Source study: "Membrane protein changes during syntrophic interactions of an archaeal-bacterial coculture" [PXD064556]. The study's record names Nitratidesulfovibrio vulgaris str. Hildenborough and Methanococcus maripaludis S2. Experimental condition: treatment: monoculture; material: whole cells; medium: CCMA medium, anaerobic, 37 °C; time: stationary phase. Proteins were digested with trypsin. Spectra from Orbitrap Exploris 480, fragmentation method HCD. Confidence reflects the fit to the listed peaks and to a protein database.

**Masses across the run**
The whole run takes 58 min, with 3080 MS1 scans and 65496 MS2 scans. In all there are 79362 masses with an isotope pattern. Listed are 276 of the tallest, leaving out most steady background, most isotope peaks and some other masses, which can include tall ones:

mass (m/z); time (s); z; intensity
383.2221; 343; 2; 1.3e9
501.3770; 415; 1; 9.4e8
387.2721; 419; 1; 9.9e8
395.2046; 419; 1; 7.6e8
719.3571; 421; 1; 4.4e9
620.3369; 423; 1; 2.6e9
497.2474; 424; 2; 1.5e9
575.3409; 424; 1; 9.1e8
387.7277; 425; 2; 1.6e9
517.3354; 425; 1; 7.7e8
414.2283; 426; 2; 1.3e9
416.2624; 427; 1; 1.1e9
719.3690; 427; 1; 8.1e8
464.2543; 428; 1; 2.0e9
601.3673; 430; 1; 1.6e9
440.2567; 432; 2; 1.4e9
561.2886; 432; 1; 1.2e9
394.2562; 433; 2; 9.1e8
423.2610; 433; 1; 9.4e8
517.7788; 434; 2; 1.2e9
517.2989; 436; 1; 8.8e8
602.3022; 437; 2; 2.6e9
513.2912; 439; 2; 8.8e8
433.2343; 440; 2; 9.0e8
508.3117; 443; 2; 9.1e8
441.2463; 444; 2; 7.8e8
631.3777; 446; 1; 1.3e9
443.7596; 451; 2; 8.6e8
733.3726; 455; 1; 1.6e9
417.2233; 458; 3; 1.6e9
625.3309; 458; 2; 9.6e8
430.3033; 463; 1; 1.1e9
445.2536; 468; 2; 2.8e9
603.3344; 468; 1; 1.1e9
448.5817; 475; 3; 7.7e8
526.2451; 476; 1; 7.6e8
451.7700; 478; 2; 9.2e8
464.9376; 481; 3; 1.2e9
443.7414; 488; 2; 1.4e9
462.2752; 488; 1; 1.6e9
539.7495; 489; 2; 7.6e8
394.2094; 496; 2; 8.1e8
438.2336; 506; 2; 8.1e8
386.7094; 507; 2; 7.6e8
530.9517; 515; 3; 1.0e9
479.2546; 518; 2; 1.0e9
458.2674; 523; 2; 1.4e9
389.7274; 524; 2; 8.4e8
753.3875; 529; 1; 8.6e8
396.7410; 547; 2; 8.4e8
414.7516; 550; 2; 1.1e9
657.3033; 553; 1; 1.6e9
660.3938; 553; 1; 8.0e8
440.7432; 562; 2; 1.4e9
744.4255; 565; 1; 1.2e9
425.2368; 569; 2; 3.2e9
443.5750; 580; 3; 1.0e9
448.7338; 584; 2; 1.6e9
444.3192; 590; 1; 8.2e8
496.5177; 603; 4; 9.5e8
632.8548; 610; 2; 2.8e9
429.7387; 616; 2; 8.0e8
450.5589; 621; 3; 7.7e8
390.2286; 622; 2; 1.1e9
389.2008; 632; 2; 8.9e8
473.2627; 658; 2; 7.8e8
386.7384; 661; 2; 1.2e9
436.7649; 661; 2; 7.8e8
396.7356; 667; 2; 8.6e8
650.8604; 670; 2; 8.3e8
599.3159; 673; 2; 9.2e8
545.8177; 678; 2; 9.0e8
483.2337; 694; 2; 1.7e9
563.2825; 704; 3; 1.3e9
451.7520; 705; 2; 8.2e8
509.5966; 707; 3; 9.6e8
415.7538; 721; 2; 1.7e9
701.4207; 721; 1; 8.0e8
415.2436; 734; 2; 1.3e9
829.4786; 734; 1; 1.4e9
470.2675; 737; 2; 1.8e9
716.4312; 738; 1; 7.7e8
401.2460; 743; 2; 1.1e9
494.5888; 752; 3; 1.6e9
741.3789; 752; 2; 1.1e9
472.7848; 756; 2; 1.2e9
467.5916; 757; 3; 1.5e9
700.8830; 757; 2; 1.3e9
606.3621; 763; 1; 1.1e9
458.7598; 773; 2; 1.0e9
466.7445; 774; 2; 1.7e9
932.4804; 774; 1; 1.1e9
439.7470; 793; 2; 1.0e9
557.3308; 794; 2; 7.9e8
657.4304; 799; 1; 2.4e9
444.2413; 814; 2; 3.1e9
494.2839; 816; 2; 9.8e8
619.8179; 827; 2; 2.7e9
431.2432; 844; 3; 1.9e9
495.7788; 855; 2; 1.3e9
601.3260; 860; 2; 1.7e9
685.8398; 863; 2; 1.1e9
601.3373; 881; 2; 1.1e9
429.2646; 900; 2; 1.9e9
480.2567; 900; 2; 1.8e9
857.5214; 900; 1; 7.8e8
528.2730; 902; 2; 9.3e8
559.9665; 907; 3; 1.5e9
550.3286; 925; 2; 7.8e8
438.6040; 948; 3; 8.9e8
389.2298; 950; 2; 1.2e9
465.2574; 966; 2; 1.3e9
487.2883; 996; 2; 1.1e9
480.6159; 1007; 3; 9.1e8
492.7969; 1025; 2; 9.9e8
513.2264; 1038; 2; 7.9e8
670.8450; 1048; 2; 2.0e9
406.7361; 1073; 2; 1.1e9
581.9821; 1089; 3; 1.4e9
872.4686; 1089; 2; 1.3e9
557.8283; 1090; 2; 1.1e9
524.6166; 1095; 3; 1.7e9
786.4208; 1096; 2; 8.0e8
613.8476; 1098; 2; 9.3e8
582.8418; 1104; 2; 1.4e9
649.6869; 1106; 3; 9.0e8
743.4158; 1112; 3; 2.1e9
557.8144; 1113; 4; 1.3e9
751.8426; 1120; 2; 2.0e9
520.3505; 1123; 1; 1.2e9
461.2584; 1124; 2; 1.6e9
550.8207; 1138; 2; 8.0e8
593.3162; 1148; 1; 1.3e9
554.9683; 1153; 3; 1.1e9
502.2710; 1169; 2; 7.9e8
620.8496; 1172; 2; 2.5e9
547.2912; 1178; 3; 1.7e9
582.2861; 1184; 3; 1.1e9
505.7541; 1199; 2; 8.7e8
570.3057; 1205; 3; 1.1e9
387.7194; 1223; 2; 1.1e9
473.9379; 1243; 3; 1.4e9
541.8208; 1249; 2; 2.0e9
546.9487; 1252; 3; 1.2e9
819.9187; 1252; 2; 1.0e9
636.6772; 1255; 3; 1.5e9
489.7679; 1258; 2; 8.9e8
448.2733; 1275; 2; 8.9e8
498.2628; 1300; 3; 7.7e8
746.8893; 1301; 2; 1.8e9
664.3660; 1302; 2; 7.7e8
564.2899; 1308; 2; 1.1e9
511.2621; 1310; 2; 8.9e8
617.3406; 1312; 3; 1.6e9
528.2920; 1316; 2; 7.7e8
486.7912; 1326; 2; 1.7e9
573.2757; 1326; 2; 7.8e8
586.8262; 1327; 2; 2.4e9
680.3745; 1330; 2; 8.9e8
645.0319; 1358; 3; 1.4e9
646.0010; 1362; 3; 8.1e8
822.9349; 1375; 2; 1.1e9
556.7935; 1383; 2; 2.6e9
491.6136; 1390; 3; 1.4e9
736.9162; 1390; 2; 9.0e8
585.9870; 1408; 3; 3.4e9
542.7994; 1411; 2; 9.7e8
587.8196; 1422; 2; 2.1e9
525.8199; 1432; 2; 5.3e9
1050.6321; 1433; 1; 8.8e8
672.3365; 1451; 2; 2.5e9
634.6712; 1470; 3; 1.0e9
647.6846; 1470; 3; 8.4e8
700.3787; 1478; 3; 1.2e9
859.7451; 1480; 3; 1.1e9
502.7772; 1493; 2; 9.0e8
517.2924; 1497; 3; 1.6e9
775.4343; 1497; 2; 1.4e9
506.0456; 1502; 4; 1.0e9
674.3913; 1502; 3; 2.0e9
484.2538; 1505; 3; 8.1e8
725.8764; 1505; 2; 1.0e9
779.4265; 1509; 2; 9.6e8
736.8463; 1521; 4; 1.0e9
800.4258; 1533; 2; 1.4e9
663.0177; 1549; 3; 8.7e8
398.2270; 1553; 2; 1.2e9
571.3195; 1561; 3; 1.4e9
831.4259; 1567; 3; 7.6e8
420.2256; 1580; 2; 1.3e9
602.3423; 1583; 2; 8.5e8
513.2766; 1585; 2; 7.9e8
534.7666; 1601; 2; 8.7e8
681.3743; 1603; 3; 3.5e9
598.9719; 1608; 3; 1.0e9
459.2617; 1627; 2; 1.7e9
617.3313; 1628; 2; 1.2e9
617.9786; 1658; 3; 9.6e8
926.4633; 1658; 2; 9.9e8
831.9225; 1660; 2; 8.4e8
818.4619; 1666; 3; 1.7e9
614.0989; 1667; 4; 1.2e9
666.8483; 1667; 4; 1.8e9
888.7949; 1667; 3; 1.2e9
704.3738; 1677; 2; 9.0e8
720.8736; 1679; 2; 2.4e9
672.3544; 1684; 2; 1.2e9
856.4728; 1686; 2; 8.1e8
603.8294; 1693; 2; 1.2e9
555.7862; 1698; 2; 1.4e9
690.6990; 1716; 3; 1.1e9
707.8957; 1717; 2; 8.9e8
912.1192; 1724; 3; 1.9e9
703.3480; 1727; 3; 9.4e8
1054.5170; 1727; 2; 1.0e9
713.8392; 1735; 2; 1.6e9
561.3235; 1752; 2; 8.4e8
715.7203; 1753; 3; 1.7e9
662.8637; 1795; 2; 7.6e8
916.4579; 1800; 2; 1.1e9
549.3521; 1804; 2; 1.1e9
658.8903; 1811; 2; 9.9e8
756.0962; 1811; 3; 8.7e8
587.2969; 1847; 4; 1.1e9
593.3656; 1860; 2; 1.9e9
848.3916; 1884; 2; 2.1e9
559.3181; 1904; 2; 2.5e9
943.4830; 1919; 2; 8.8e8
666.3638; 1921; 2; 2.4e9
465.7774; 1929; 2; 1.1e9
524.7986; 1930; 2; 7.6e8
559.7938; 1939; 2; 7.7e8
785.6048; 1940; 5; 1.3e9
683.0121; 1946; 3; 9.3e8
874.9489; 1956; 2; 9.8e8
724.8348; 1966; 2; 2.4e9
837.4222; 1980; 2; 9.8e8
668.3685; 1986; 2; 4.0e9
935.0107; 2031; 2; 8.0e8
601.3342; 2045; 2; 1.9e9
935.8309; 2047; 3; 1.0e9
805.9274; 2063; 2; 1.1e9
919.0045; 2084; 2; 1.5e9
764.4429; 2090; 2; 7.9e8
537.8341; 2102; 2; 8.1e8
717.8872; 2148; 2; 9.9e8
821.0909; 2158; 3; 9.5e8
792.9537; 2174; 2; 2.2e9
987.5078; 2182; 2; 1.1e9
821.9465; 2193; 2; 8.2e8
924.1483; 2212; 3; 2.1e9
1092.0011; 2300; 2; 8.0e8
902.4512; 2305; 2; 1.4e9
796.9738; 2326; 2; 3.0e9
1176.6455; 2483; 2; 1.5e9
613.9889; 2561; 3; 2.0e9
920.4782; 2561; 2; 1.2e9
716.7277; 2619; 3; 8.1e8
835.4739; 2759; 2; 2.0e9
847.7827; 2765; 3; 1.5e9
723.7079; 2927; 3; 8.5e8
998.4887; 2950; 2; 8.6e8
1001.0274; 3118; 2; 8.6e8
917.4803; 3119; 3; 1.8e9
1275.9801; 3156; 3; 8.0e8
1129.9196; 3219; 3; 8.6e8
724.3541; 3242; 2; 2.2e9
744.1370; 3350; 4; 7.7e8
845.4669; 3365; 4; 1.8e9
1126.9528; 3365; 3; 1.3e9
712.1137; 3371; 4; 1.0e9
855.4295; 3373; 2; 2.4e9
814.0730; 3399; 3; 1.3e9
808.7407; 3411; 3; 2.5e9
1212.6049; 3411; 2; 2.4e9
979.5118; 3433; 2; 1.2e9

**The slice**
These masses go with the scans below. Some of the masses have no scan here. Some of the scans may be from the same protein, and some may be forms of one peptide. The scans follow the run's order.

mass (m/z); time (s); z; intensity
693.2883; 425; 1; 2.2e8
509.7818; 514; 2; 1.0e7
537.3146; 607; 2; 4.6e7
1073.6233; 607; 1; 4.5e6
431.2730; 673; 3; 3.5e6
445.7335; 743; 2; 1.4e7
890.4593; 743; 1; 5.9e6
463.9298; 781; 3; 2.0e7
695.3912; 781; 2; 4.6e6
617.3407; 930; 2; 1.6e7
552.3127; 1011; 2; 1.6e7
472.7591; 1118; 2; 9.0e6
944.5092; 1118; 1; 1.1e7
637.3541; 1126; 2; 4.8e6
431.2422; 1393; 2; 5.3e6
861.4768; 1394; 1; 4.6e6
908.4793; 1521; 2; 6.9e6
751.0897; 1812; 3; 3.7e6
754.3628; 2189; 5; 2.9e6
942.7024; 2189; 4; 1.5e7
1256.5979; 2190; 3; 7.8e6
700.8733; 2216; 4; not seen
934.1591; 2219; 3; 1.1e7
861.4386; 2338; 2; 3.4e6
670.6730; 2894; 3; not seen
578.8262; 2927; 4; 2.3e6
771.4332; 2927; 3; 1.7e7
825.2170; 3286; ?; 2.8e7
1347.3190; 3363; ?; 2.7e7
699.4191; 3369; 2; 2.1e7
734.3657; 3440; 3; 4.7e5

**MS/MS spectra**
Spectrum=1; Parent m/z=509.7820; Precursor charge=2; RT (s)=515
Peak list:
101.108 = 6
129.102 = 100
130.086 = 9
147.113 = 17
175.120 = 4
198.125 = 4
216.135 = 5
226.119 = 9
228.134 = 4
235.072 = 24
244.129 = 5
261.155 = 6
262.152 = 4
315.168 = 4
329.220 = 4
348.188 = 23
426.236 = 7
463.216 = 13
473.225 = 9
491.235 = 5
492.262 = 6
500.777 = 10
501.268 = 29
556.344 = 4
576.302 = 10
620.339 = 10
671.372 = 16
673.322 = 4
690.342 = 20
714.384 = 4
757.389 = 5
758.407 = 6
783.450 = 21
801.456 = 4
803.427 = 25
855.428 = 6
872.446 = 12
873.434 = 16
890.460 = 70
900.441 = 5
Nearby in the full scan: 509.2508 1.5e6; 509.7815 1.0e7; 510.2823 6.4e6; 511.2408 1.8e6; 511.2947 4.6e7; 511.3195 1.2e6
Possible sequences:
- KSLNLDSNK | 99%
Fragment ions:
* 129.102 = y1-H2O
* 890.460 = y8
* 501.268 = parent-NH3(2+)
* 803.427 = y7
* 348.188 = y3
* 690.342 = y6
* 147.113 = y1
* 873.434 = y8-NH3
* 671.372 = b6
* 463.216 = y4
* 872.446 = b8
* 576.302 = y5
* 500.777 = parent-H2O(2+)
* 130.086 = y1-NH3
* 426.236 = b4-NH3
* 758.407 = b7
* 855.428 = b8-NH3
* 101.108 = a1
* 261.155 = y2
* 216.135 = b2
* 244.129 = y2-NH3
* 228.134 = LN internal
* 556.344 = b5
* 198.125 = b2-H2O
* 329.220 = b3
* 673.322 = y6-NH3
* 315.168 = SLN internal

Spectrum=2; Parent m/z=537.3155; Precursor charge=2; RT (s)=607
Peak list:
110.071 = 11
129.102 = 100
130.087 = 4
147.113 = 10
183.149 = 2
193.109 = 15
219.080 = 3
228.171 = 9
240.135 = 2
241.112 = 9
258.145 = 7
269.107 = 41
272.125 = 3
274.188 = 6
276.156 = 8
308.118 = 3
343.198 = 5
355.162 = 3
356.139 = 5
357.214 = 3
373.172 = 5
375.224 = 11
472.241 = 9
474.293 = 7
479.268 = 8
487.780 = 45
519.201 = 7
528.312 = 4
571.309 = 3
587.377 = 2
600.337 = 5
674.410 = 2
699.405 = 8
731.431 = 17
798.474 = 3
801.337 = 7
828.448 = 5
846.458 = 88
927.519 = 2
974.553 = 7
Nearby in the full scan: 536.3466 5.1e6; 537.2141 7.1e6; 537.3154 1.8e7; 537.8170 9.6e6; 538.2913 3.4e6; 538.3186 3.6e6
Possible sequences:
- VKDGSIVVEK | 99%
Fragment ions:
* 129.102 = y1-H2O
* 846.458 = y8
* 487.780 = y9(2+)
* 731.431 = y7
* 375.224 = y3
* 147.113 = y1
* 228.171 = b2
* 276.156 = y2
* 479.268 = y9-NH3(2+)
* 699.405 = b7
* 974.553 = y9
* 474.293 = y4
* 258.145 = y2-H2O
* 828.448 = y8-H2O
* 373.172 = DGSI internal
* 600.337 = b6
* 343.198 = b3
* 528.312 = parent-H2O(2+)
* 130.087 = y1-NH3
* 798.474 = b8
* 357.214 = y3-H2O
* 674.410 = y6
* 587.377 = y5
* 927.519 = b9

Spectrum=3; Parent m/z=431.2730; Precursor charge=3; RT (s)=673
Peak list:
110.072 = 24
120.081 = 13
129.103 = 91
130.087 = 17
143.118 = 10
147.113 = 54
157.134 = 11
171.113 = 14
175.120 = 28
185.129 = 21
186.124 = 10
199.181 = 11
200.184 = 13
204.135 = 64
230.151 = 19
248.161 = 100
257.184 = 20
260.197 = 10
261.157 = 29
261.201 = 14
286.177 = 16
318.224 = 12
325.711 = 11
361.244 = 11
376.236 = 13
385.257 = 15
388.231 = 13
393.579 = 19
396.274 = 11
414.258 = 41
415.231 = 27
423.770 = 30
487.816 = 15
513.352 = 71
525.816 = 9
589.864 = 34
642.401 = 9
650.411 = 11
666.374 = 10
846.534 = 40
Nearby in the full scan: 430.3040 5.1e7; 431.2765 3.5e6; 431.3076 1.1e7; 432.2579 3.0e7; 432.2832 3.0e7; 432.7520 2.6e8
Possible sequences:
- LGFKPVHPIRK | 99%
Fragment ions:
* 129.103 = y1-H2O
* 513.352 = y4
* 147.113 = y1
* 846.534 = y7
* 589.864 = y10(2+)
* 423.770 = y7(2+)
* 110.072 = H immonium
* 393.579 = y10(3+)
* 130.087 = y1-NH3
* 487.816 = y8(2+)
* 171.113 = b2
* 120.081 = F immonium
* 650.411 = y5
* 325.711 = y5(2+)
* 143.118 = a2
* 642.401 = b6

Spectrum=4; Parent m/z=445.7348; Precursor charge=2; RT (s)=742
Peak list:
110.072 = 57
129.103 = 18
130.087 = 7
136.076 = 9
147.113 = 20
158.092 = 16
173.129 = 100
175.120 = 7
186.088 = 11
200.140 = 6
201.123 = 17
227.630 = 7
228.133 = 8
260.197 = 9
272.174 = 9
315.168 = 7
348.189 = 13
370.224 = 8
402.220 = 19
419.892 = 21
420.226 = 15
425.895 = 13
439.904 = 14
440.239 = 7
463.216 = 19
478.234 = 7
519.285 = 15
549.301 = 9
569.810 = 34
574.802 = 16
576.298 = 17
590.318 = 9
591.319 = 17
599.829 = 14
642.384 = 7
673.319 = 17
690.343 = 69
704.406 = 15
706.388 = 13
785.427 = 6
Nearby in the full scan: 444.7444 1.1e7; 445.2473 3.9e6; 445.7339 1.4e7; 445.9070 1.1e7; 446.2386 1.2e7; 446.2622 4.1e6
Compared with scan 1, the neutral mass is about 128.09 Da lighter. Recurring here: that scan's y1, y3, y4, y5 and y6. Moved by the same mass: that scan's b3 to 201.123 (b2 here).
Possible sequences:
- SLNLDSNK | 90%
- SLNISNDK | 5%
Fragment ions under the best match:
* 173.129 = a2
* 690.343 = y6
* 147.113 = y1
* 463.216 = y4
* 402.220 = y7(2+)
* 129.103 = y1-H2O
* 201.123 = b2
* 673.319 = y6-NH3
* 576.298 = y5
* 348.189 = y3
* 228.133 = LN internal
* 315.168 = b3
* 130.087 = y1-NH3
* 200.140 = LN-CO internal

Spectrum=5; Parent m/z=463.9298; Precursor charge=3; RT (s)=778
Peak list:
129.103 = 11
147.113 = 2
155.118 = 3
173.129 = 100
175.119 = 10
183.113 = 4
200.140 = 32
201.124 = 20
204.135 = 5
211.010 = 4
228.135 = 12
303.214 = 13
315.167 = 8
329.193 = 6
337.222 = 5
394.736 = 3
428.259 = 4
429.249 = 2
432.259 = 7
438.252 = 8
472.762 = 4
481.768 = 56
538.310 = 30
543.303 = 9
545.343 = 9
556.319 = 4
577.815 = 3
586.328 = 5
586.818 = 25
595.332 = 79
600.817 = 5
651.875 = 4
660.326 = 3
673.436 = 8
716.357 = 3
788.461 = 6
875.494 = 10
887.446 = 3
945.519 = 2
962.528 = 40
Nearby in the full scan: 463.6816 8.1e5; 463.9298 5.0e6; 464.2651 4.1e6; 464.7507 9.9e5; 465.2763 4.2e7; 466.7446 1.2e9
Possible sequences:
- SLNISSDKLEKR | 99%
Fragment ions:
* 173.129 = a2
* 595.332 = y10(2+)
* 481.768 = y8(2+)
* 962.528 = y8
* 200.140 = LN-CO internal
* 538.310 = y9(2+)
* 586.818 = y10-NH3(2+)
* 201.124 = b2
* 303.214 = y2
* 228.135 = LN internal
* 875.494 = y7
* 175.119 = y1
* 545.343 = y4
* 673.436 = y5
* 438.252 = y7(2+)
* 315.167 = b3
* 432.259 = y3
* 788.461 = y6
* 337.222 = y5(2+)
* 586.328 = y10-H2O(2+)
* 651.875 = y11(2+)
* 472.762 = y8-H2O(2+)
* 183.113 = b2-H2O
* 394.736 = y6(2+)
* 429.249 = y7-H2O(2+)

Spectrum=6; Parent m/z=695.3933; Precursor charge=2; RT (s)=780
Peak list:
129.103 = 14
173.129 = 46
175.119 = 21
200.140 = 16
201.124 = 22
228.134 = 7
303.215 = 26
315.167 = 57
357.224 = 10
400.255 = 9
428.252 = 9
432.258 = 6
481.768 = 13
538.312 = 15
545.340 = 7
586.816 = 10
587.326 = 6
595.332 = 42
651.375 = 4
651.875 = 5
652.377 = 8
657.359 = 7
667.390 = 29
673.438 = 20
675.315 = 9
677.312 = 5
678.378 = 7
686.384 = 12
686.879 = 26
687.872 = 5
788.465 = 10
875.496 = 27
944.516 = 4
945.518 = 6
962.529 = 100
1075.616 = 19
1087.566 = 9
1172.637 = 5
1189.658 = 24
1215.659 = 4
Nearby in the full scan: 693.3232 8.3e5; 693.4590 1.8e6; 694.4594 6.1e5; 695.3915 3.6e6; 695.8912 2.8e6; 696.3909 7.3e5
Same neutral mass as scan 5, in a different charge state and at about the same time. Recurring here: that scan's y5, y6, y7, y8, y8(2+), y9(2+), y10(2+) and y11(2+).
Possible sequences:
- SLNISSDKLEKR | 99%
Fragment ions:
* 962.529 = y8
* 315.167 = b3
* 173.129 = a2
* 595.332 = y10(2+)
* 875.496 = y7
* 686.879 = parent-NH3(2+)
* 303.215 = y2
* 1189.658 = y10
* 201.124 = b2
* 175.119 = y1
* 673.438 = y5
* 1075.616 = y9
* 200.140 = LN-CO internal
* 538.312 = y9(2+)
* 481.768 = y8(2+)
* 686.384 = parent-H2O(2+)
* 586.816 = y10-NH3(2+)
* 788.465 = y6
* 428.252 = b4
* 400.255 = a4
* 1087.566 = b10
* 228.134 = LN internal
* 545.340 = y4
* 432.258 = y3
* 1172.637 = y10-NH3
* 651.875 = y11(2+)
* 944.516 = y8-H2O
* 1215.659 = b11

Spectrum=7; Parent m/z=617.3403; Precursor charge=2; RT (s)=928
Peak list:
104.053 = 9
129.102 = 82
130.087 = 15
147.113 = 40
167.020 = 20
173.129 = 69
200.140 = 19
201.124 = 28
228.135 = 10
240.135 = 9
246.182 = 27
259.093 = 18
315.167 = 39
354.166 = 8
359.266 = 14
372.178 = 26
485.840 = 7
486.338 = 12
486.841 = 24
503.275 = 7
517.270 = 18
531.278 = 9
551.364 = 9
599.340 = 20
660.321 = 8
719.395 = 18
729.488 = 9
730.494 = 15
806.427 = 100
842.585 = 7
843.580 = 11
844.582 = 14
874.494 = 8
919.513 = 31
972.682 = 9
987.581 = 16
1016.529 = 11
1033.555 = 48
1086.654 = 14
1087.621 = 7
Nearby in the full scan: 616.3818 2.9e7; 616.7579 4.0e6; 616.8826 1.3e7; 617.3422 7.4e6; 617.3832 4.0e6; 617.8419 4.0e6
Compared with scan 5, this peptide measures about 156.10 Da lighter. The peaks in common include scan 5's b2 and b3. Moved by the same mass: scan 5's y2 to 147.113 (y1 here), y7 to 719.395 (y6 here), y8 to 806.427 (y7 here).
Possible sequences:
- SLNISSDKLEK | 99%
Fragment ions:
* 806.427 = y7
* 129.102 = y1-H2O
* 173.129 = a2
* 1033.555 = y9
* 147.113 = y1
* 315.167 = b3
* 919.513 = y8
* 201.124 = b2
* 200.140 = LN-CO internal
* 719.395 = y6
* 130.087 = y1-NH3
* 1016.529 = y9-NH3
* 228.135 = LN internal

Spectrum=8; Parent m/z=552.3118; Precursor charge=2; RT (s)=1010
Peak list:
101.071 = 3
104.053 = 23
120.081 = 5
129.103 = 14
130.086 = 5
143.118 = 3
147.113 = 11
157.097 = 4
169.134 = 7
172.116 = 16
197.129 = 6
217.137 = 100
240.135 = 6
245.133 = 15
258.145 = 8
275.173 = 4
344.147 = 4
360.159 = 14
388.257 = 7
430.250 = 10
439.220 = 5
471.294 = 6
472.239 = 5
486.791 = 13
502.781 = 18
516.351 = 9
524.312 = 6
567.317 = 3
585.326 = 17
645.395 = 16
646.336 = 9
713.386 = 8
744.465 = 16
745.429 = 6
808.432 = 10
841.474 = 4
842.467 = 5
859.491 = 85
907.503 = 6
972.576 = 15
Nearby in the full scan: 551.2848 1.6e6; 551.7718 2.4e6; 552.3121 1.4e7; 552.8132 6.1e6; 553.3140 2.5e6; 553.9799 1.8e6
Possible sequences:
- MIDVEKIQK | 99%
Fragment ions:
* 217.137 = a2
* 859.491 = y7
* 104.053 = M immonium
* 744.465 = y6
* 645.395 = y5
* 245.133 = b2
* 972.576 = y8
* 129.103 = y1-H2O
* 360.159 = b3
* 486.791 = y8(2+)
* 147.113 = y1
* 430.250 = y7(2+)
* 516.351 = y4
* 258.145 = y2-NH3
* 388.257 = y3
* 842.467 = y7-NH3
* 472.239 = DVEK internal
* 130.086 = y1-NH3
* 841.474 = y7-H2O
* 344.147 = DVE internal
* 275.173 = y2
* 101.071 = Q immonium

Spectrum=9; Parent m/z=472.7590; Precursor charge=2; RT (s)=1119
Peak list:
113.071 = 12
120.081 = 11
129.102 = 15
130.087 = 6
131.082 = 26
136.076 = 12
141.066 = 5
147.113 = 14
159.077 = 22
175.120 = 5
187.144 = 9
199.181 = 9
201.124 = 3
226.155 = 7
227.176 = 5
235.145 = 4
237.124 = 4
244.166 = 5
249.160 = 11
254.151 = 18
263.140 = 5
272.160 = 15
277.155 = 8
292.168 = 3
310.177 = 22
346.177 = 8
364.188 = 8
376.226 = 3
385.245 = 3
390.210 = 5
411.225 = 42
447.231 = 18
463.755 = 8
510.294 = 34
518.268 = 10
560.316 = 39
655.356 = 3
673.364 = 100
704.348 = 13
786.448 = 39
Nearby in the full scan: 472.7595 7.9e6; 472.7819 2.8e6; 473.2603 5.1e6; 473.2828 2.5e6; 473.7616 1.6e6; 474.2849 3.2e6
Possible sequences:
- GTIYVTYK | 99%
Fragment ions:
* 411.225 = y3
* 786.448 = y6
* 510.294 = y4
* 131.082 = a2
* 310.177 = y2
* 159.077 = b2
* 254.151 = b3-H2O
* 272.160 = b3
* 129.102 = y1-H2O
* 147.113 = y1
* 136.076 = Y immonium
* 249.160 = IY-CO internal
* 364.188 = YVT internal
* 463.755 = parent-H2O(2+)
* 346.177 = YVT-H2O internal
* 277.155 = IY internal
* 130.087 = y1-NH3
* 263.140 = YV internal
* 244.166 = a3
* 141.066 = b2-H2O
* 235.145 = YV-CO internal
* 292.168 = y2-H2O
* 201.124 = VT internal
* 376.226 = IYV internal

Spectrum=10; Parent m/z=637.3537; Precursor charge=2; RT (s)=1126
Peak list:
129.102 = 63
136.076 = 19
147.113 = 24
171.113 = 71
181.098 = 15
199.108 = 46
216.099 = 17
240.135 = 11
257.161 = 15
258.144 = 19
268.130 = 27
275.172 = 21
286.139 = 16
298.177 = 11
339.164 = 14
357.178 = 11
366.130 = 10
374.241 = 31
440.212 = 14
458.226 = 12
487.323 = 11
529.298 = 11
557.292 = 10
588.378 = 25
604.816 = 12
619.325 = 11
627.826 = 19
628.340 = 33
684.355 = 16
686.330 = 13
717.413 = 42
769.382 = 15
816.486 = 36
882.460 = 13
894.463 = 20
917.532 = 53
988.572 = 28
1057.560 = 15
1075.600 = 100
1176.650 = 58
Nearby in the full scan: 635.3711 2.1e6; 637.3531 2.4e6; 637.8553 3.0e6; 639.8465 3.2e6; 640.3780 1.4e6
Possible sequences:
- TPESVATTRRR | 35%
Fragment ions:
* 1075.600 = y9
* 171.113 = a2
* 199.108 = b2
* 258.144 = SVA internal
* 181.098 = b2-H2O
* 769.382 = b8-H2O
* 529.298 = y9-H2O(2+)
* 487.323 = y3
* 240.135 = SVA-H2O internal

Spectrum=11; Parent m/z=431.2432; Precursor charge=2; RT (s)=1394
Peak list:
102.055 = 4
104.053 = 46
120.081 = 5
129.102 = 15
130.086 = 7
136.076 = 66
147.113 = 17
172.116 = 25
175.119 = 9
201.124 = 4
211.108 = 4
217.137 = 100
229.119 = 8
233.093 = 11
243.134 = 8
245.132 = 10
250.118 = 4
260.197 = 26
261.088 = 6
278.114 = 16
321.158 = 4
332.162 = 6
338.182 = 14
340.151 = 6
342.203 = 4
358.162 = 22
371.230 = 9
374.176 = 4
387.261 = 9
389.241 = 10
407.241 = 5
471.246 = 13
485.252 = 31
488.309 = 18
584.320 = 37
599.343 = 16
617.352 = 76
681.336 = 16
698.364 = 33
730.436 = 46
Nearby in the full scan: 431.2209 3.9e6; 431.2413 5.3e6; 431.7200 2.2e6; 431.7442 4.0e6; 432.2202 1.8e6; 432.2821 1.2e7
Possible sequences:
- MIEVEIK | 99%
Fragment ions:
* 217.137 = a2
* 617.352 = y5
* 104.053 = M immonium
* 730.436 = y6
* 260.197 = y2
* 358.162 = EVE internal
* 488.309 = y4
* 147.113 = y1
* 599.343 = y5-H2O
* 129.102 = y1-H2O
* 471.246 = IEVE internal
* 245.132 = b2
* 389.241 = y3
* 371.230 = y3-H2O
* 229.119 = EV internal
* 243.134 = IE internal
* 130.086 = y1-NH3
* 340.151 = EVE-H2O internal
* 342.203 = IEV internal
* 374.176 = b3
* 211.108 = EV-H2O internal
* 102.055 = E immonium
* 201.124 = EV-CO internal

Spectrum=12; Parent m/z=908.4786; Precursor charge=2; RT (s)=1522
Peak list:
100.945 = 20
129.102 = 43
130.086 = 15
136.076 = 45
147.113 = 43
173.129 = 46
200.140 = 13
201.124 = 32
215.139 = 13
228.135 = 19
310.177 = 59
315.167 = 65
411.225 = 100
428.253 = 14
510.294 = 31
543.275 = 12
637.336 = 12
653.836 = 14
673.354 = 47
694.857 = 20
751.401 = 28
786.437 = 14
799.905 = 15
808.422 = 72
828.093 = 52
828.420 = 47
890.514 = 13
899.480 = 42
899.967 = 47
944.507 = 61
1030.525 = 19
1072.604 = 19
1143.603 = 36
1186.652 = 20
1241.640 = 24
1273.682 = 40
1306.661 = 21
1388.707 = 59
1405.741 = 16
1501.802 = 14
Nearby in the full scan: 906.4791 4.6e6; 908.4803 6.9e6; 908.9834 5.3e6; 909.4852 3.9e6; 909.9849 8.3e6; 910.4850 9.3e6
Relative to scan 9, this peptide measures about 871.44 Da heavier. The peaks in common include that scan's y1, y2, y3, y4 and y6. Moved by the same mass: scan 9's b2 to 1030.525 (b10 here), b3 to 1143.603 (b11 here).
Possible sequences:
- SLNLDSNKGTIYVTYK | 99%
Fragment ions:
* 411.225 = y3
* 808.422 = y14(2+)
* 315.167 = b3
* 944.507 = y8
* 310.177 = y2
* 1388.707 = y12
* 899.967 = parent-NH3(2+)
* 673.354 = y5
* 173.129 = a2
* 136.076 = Y immonium
* 147.113 = y1
* 129.102 = y1-H2O
* 899.480 = parent-H2O(2+)
* 1273.682 = y11
* 1143.603 = b11
* 201.124 = b2
* 510.294 = y4
* 751.401 = y13(2+)
* 1306.661 = b12
* 1186.652 = y10
* 694.857 = y12(2+)
* 1030.525 = b10
* 228.135 = LN internal
* 1072.604 = y9
* 1405.741 = b13
* 799.905 = y14-NH3(2+)
* 130.086 = y1-NH3
* 428.253 = b4
* 653.836 = b12(2+)
* 786.437 = y6
* 1501.802 = y13
* 200.140 = LN-CO internal
* 215.139 = TI internal
* 543.275 = b5

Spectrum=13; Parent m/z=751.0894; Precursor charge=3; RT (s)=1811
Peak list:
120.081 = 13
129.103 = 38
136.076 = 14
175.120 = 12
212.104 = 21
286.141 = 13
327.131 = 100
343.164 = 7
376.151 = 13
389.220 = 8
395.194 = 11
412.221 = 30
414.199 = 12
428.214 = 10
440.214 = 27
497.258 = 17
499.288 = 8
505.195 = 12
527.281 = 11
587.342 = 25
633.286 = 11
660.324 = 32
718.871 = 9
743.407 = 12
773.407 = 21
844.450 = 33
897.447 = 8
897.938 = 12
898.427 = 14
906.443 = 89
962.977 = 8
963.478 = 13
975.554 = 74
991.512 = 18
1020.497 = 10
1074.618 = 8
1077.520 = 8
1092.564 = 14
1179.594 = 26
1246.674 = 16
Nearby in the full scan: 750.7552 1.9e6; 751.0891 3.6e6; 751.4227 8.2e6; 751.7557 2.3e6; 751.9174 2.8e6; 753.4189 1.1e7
Possible sequences: no peptide assigned

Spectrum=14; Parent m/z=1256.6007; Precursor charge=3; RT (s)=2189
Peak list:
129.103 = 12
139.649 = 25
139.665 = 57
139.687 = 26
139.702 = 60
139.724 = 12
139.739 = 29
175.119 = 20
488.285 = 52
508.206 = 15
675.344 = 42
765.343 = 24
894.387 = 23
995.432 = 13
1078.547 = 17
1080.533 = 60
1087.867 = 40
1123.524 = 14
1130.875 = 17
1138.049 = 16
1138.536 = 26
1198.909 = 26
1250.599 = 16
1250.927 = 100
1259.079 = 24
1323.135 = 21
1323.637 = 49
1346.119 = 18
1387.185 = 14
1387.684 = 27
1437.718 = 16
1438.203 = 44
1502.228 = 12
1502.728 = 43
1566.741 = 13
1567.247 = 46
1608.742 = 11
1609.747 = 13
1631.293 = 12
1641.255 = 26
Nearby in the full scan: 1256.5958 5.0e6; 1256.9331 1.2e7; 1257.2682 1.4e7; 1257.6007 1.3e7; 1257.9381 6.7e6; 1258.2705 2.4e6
Possible sequences:
- SSGFEKEETKEQIDTYFNGIDRDFQVTDEALR | 90%
Fragment ions:
* 1250.927 = parent-NH3(3+)
* 1080.533 = y18(2+)
* 488.285 = y4
* 1323.637 = y22(2+) iso1
* 1567.247 = y26(2+) iso1
* 1502.728 = y25(2+) iso1
* 675.344 = y11(2+)
* 1387.684 = y23(2+) iso1
* 765.343 = b7
* 894.387 = b8
* 1323.135 = y22(2+)
* 175.119 = y1
* 1078.547 = y9
* 1138.049 = y19(2+)
* 1250.599 = parent-H2O(3+)
* 1437.718 = y24(2+)
* 508.206 = b5
* 1123.524 = b10
* 1387.185 = y23(2+)
* 1566.741 = y26(2+)
* 995.432 = b9
* 1609.747 = b14 iso1
* 1502.228 = y25(2+)
* 1608.742 = b14

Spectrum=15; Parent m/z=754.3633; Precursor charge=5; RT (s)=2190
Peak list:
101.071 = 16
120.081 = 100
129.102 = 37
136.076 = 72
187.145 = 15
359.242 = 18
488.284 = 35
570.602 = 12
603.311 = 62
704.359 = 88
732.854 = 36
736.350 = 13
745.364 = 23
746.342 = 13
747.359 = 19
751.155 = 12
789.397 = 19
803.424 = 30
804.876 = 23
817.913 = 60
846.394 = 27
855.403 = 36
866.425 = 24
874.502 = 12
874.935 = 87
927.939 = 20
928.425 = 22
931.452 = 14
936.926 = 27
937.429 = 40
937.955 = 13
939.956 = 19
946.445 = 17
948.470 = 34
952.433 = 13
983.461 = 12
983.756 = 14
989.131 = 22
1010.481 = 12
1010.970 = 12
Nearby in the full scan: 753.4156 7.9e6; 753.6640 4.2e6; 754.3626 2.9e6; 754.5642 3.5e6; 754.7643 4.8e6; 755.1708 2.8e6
Possible sequences:
- SSGFEKEETKEQIDTYFNGIDRDFQVTDEALR | 90%
Fragment ions:
* 120.081 = F immonium
* 704.359 = y6
* 874.935 = y15(2+)
* 136.076 = Y immonium
* 603.311 = y5
* 817.913 = y14(2+)
* 937.429 = b16(2+) iso1
* 855.403 = b15(2+)
* 732.854 = y12(2+)
* 488.284 = y4
* 948.470 = y16(2+)
* 803.424 = y7
* 846.394 = b15-H2O(2+)
* 936.926 = b16(2+)
* 866.425 = y15-NH3(2+)
* 804.876 = b14(2+)
* 928.425 = b16-NH3(2+)
* 989.131 = b25(3+)
* 927.939 = b16-H2O(2+)
* 747.359 = b13(2+)
* 939.956 = y16-NH3(2+)
* 789.397 = y13(2+)
* 359.242 = y3
* 946.445 = b24(3+)
* 101.071 = Q immonium
* 570.602 = b15(3+)
* 1010.481 = b17(2+)

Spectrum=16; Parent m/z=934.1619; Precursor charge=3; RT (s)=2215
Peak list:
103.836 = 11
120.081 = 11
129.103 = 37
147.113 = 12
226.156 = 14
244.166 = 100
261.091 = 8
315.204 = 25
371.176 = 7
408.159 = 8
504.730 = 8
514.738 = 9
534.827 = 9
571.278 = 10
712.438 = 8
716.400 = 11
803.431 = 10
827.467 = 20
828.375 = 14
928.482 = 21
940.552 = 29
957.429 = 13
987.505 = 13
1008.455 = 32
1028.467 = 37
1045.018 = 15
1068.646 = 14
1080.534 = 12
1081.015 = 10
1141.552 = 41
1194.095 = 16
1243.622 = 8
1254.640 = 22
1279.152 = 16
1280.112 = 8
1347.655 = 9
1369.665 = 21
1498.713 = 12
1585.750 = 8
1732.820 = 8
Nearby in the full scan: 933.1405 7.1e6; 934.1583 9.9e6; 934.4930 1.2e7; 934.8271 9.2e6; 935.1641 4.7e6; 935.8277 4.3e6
Possible sequences:
- NVLRDDDEALLDESFKIDALNVAPK | 45%
- NVLRDDDEAILDESFKIDALNVAPK | 45%
Fragment ions under the best match:
* 244.166 = y2
* 1141.552 = b10
* 129.103 = y1-H2O
* 1028.467 = b9
* 940.552 = y9
* 315.204 = y3
* 1254.640 = b11
* 928.482 = parent-NH3(3+)
* 1369.665 = b12
* 827.467 = y8
* 1194.095 = b21(2+)
* 1279.152 = b23(2+)
* 1045.018 = b18(2+)
* 1068.646 = y10
* 226.156 = y2-H2O
* 987.505 = b17(2+)
* 957.429 = b8
* 1080.534 = b19(2+)
* 147.113 = y1
* 1498.713 = b13
* 716.400 = y13(2+)
* 120.081 = F immonium
* 571.278 = b10(2+)
* 514.738 = b9(2+)
* 534.827 = y10(2+)
* 1732.820 = b15
* 712.438 = y7
* 1243.622 = b22(2+)
* 1585.750 = b14

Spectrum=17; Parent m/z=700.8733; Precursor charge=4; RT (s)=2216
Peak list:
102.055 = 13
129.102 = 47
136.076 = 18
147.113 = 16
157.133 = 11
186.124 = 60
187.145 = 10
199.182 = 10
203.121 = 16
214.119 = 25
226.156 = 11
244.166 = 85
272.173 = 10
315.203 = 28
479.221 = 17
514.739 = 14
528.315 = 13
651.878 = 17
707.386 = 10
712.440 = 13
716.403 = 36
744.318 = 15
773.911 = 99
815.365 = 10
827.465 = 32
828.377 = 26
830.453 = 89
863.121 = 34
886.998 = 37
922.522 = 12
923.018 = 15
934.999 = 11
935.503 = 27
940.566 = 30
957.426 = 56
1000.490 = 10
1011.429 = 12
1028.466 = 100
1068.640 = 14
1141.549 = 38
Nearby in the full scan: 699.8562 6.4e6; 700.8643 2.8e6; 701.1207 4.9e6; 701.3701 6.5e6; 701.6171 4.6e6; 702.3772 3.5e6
Possible sequences:
- NVLRDDDEALLDESFKIDALNVAPK | 45%
- NVLRDDDEAILDESFKIDALNVAPK | 45%
Fragment ions under the best match:
* 1028.466 = b9
* 773.911 = y14(2+)
* 830.453 = y15(2+)
* 244.166 = y2
* 186.124 = a2
* 957.426 = b8
* 129.102 = y1-H2O
* 1141.549 = b10
* 886.998 = y16(2+)
* 716.403 = y13(2+)
* 863.121 = y23(3+)
* 827.465 = y8
* 315.203 = y3
* 828.377 = b7
* 214.119 = b2
* 651.878 = y12(2+)
* 479.221 = b8(2+)
* 147.113 = y1
* 923.018 = y17(2+) iso1
* 1068.640 = y10
* 514.739 = b9(2+)
* 102.055 = E immonium
* 528.315 = y5
* 712.440 = y7
* 922.522 = y17(2+)
* 1011.429 = b9-NH3
* 226.156 = y2-H2O
* 707.386 = y13-H2O(2+)

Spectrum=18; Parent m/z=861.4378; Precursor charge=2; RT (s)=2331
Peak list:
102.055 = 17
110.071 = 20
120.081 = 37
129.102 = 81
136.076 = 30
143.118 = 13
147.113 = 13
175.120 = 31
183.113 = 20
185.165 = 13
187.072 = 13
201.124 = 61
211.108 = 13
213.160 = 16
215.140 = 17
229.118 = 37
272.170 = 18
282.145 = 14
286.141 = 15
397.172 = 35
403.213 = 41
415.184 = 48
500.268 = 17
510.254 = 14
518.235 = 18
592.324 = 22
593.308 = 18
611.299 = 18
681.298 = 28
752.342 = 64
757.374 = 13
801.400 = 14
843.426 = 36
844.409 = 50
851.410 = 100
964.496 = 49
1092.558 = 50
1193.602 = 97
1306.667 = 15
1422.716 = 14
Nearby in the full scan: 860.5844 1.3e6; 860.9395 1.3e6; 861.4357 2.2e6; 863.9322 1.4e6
Possible sequences:
- EVADITQIVAYDMPR isolated at M+1 | 90%
Fragment ions:
* 851.410 = y7
* 1193.602 = y10
* 752.342 = y6
* 201.124 = a2
* 1092.558 = y9
* 964.496 = y8
* 415.184 = b4
* 403.213 = y3
* 229.118 = b2
* 397.172 = b4-H2O
* 175.120 = y1
* 136.076 = Y immonium
* 681.298 = y5
* 518.235 = y4
* 272.170 = y2
* 611.299 = b6-H2O
* 102.055 = a1
* 215.140 = IT internal
* 213.160 = IV internal
* 286.141 = VAD internal
* 510.254 = b5-H2O
* 282.145 = b3-H2O
* 185.165 = IV-CO internal
* 757.374 = b7
* 211.108 = b2-H2O
* 187.072 = AD internal

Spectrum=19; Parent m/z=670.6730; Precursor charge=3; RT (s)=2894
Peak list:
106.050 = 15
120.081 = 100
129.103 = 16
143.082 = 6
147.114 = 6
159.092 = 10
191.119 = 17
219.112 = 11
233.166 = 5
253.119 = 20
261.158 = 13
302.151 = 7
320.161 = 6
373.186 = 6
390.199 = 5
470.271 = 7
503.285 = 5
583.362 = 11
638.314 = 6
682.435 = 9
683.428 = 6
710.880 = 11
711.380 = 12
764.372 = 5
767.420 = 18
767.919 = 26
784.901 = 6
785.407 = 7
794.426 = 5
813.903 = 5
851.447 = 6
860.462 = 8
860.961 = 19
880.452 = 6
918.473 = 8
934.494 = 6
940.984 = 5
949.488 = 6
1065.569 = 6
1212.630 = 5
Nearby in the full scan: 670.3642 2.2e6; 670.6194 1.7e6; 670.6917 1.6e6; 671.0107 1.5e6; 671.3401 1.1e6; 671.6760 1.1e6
Possible sequences: no confident match

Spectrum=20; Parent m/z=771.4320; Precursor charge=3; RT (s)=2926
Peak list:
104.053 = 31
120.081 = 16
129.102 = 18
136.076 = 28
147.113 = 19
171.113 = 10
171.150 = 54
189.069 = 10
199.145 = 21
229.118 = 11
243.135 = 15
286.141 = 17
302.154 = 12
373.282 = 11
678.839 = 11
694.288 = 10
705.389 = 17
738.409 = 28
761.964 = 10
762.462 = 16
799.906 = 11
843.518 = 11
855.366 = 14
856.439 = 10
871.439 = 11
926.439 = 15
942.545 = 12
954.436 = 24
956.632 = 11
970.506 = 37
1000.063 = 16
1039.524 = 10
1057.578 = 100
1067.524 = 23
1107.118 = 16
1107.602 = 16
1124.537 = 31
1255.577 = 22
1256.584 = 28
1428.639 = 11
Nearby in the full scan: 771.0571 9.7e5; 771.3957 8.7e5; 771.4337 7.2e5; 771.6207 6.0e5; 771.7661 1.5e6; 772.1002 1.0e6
Possible sequences:
- VVDDDSKREQALLELLDLLK | 99%
Fragment ions:
* 1057.578 = y18(2+)
* 171.150 = a2
* 970.506 = b17(2+)
* 738.409 = y19(3+)
* 199.145 = b2
* 147.113 = y1
* 129.102 = y1-H2O
* 705.389 = y18(3+)
* 1107.118 = y19(2+)
* 1000.063 = y17(2+)
* 243.135 = LE internal
* 942.545 = y16(2+)
* 799.906 = b14(2+)
* 229.118 = LD internal
* 843.518 = y7
* 373.282 = y3
* 678.839 = b12(2+)
* 856.439 = b15(2+)

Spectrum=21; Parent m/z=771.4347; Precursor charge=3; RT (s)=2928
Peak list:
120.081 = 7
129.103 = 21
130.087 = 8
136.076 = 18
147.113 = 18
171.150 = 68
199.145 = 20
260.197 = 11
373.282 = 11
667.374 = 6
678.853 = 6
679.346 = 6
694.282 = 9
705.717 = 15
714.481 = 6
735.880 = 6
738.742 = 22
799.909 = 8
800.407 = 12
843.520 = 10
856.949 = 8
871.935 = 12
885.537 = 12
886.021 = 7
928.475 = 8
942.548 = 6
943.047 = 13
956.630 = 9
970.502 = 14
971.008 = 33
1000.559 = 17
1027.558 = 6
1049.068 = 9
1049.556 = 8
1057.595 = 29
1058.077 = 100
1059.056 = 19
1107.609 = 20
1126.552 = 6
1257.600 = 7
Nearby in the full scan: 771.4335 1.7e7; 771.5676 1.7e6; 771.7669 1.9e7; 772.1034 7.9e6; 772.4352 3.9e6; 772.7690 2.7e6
Same precursor as scan 20 and at about the same time. The peaks in common include scan 20's b2, b14(2+), b17(2+), y1, y3, y7 and y16(2+).
Possible sequences:
- VVDDDSKREQALLELLDLLK | 90%
Fragment ions:
* 171.150 = a2
* 129.103 = y1-H2O
* 199.145 = b2
* 147.113 = y1
* 970.502 = b17(2+)
* 943.047 = y16(2+) iso1
* 800.407 = b14(2+) iso1
* 373.282 = y3
* 260.197 = y2
* 843.520 = y7
* 1049.068 = y18-NH3(2+)
* 130.087 = y1-NH3
* 799.909 = b14(2+)
* 714.481 = y6
* 942.548 = y16(2+)

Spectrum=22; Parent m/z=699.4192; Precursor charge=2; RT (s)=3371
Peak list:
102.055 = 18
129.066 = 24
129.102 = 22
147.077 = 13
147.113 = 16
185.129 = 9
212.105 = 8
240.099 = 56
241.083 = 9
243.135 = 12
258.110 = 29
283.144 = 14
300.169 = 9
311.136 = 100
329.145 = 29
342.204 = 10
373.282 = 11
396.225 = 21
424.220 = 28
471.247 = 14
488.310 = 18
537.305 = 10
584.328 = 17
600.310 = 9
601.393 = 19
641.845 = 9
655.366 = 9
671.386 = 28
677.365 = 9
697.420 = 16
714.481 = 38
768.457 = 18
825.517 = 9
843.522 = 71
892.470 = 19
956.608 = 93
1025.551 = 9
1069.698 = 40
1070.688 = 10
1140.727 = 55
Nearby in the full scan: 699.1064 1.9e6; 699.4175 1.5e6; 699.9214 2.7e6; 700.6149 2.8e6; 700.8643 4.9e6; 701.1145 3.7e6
Relative to scan 20, this peptide measures about 914.45 Da lighter. The peaks in common include scan 20's y1, y3 and y7.
Possible sequences:
- EQALLELLDLLK | 99%
Fragment ions:
* 311.136 = b3-H2O
* 956.608 = y8
* 843.522 = y7
* 240.099 = b2-H2O
* 1140.727 = y10
* 1069.698 = y9
* 714.481 = y6
* 329.145 = b3
* 258.110 = b2
* 424.220 = b4-H2O
* 129.102 = y1-H2O
* 601.393 = y5
* 102.055 = a1
* 488.310 = y4
* 147.113 = y1
* 471.247 = ELLD internal
* 243.135 = LE internal
* 373.282 = y3
* 342.204 = LLD internal
* 537.305 = b5-H2O
* 185.129 = AL internal
* 241.083 = b2-NH3
* 1025.551 = b9
* 825.517 = y7-H2O

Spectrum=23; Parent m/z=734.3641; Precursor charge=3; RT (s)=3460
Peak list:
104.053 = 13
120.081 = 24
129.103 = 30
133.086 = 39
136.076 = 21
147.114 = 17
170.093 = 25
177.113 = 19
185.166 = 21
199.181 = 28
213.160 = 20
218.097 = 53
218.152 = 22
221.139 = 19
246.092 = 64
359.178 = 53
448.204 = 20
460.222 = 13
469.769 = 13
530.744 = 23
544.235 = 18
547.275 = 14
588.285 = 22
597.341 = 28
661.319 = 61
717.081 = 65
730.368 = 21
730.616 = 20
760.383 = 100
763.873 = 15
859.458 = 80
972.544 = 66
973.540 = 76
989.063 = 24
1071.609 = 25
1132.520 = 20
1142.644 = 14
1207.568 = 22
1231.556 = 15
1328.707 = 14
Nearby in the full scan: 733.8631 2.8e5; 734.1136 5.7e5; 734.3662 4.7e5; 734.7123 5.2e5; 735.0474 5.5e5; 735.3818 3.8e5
Possible sequences: no confident match
Seems to contain ions of: NMITGASQADAAVLVVNVDDAK/3 at m/z 734.71, with y1 147.114, y2 218.152, b2 246.092, y4 448.204, b4 460.222, y5 547.275, b6 588.285, y6 661.319, y7 760.383, y8 859.458, y10 1071.609, y11 1142.644, y13 1328.707

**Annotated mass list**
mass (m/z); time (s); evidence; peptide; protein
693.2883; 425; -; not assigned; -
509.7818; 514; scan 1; KSLNLDSNK; RNA-binding region RNP-1 (RNA recognition motif):Adenylate cyclase (Q6LYC7)
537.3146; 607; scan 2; VKDGSIVVEK; Asp-tRNAAsn/Glu-tRNAGln amidotransferase subunit C (Q6LZP9)
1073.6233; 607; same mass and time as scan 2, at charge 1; VKDGSIVVEK; Asp-tRNAAsn/Glu-tRNAGln amidotransferase subunit C (Q6LZP9)
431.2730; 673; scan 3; LGFKPVHPIRK; RNA-binding region RNP-1 (RNA recognition motif):Adenylate cyclase (Q6LYC7)
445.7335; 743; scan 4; SLNLDSNK; RNA-binding region RNP-1 (RNA recognition motif):Adenylate cyclase (Q6LYC7)
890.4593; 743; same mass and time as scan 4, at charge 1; SLNLDSNK; RNA-binding region RNP-1 (RNA recognition motif):Adenylate cyclase (Q6LYC7)
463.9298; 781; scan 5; SLNISSDKLEKR; RNA-binding region RNP-1 (RNA recognition motif):Adenylate cyclase (Q6LYC7)
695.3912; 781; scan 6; SLNISSDKLEKR; RNA-binding region RNP-1 (RNA recognition motif):Adenylate cyclase (Q6LYC7)
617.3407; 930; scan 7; SLNISSDKLEK; RNA-binding region RNP-1 (RNA recognition motif):Adenylate cyclase (Q6LYC7)
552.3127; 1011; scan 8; MIDVEKIQK; Asp-tRNAAsn/Glu-tRNAGln amidotransferase subunit C (Q6LZP9)
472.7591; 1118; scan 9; GTIYVTYK; RNA-binding region RNP-1 (RNA recognition motif):Adenylate cyclase (Q6LYC7)
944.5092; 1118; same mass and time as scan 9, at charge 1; GTIYVTYK; RNA-binding region RNP-1 (RNA recognition motif):Adenylate cyclase (Q6LYC7)
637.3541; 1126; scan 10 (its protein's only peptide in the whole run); TPESVATTRRR (only a guess); a variant or close relative of Nucleic acid-binding protein, putative (Q72A56), if the peptide is right (rests on one peptide)
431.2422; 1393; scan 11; MIEVEIK; RNA-binding region RNP-1 (RNA recognition motif):Adenylate cyclase (Q6LYC7)
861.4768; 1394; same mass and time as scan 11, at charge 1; MIEVEIK; RNA-binding region RNP-1 (RNA recognition motif):Adenylate cyclase (Q6LYC7)
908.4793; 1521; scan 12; SLNLDSNKGTIYVTYK; RNA-binding region RNP-1 (RNA recognition motif):Adenylate cyclase (Q6LYC7)
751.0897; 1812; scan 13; not assigned; -
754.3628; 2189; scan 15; SSGFEKEETKEQIDTYFNGIDRDFQVTDEALR; RNA-binding region RNP-1 (RNA recognition motif):Adenylate cyclase (Q6LYC7)
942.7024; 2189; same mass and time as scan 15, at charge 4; SSGFEKEETKEQIDTYFNGIDRDFQVTDEALR; RNA-binding region RNP-1 (RNA recognition motif):Adenylate cyclase (Q6LYC7)
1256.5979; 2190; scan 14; SSGFEKEETKEQIDTYFNGIDRDFQVTDEALR; RNA-binding region RNP-1 (RNA recognition motif):Adenylate cyclase (Q6LYC7)
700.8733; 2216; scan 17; NVLRDDDEALLDESFKIDALNVAPK (I or L uncertain); Asp-tRNAAsn/Glu-tRNAGln amidotransferase subunit C (Q6LZP9)
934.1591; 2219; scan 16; NVLRDDDEALLDESFKIDALNVAPK (I or L uncertain); Asp-tRNAAsn/Glu-tRNAGln amidotransferase subunit C (Q6LZP9)
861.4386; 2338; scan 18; EVADITQIVAYDMPR isolated at M+1; -
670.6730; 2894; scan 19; not assigned; -
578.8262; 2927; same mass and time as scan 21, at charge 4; VVDDDSKREQALLELLDLLK; RNA-binding region RNP-1 (RNA recognition motif):Adenylate cyclase (Q6LYC7)
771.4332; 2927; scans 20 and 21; VVDDDSKREQALLELLDLLK; RNA-binding region RNP-1 (RNA recognition motif):Adenylate cyclase (Q6LYC7)
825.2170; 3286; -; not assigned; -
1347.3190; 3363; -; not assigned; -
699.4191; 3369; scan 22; EQALLELLDLLK; RNA-binding region RNP-1 (RNA recognition motif):Adenylate cyclase (Q6LYC7)
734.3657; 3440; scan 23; not assigned; -

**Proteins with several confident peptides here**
- Scans 1, 3, 4, 5, 6, 7, 9, 11, 12, 14, 15, 20, 21 and 22: 11 peptides of RNA-binding region RNP-1 (RNA recognition motif):Adenylate cyclase (MMP1064, Q6LYC7). These scans cover residues 1-7, 24-55, 58-74, 105-115 and 144-175 of its 187 residues.
- Scans 2, 8, 16 and 17: 3 peptides of Asp-tRNAAsn/Glu-tRNAGln amidotransferase subunit C (MMP0575, Q6LZP9). These scans cover residues 1-9 and 40-74 of its 79 residues.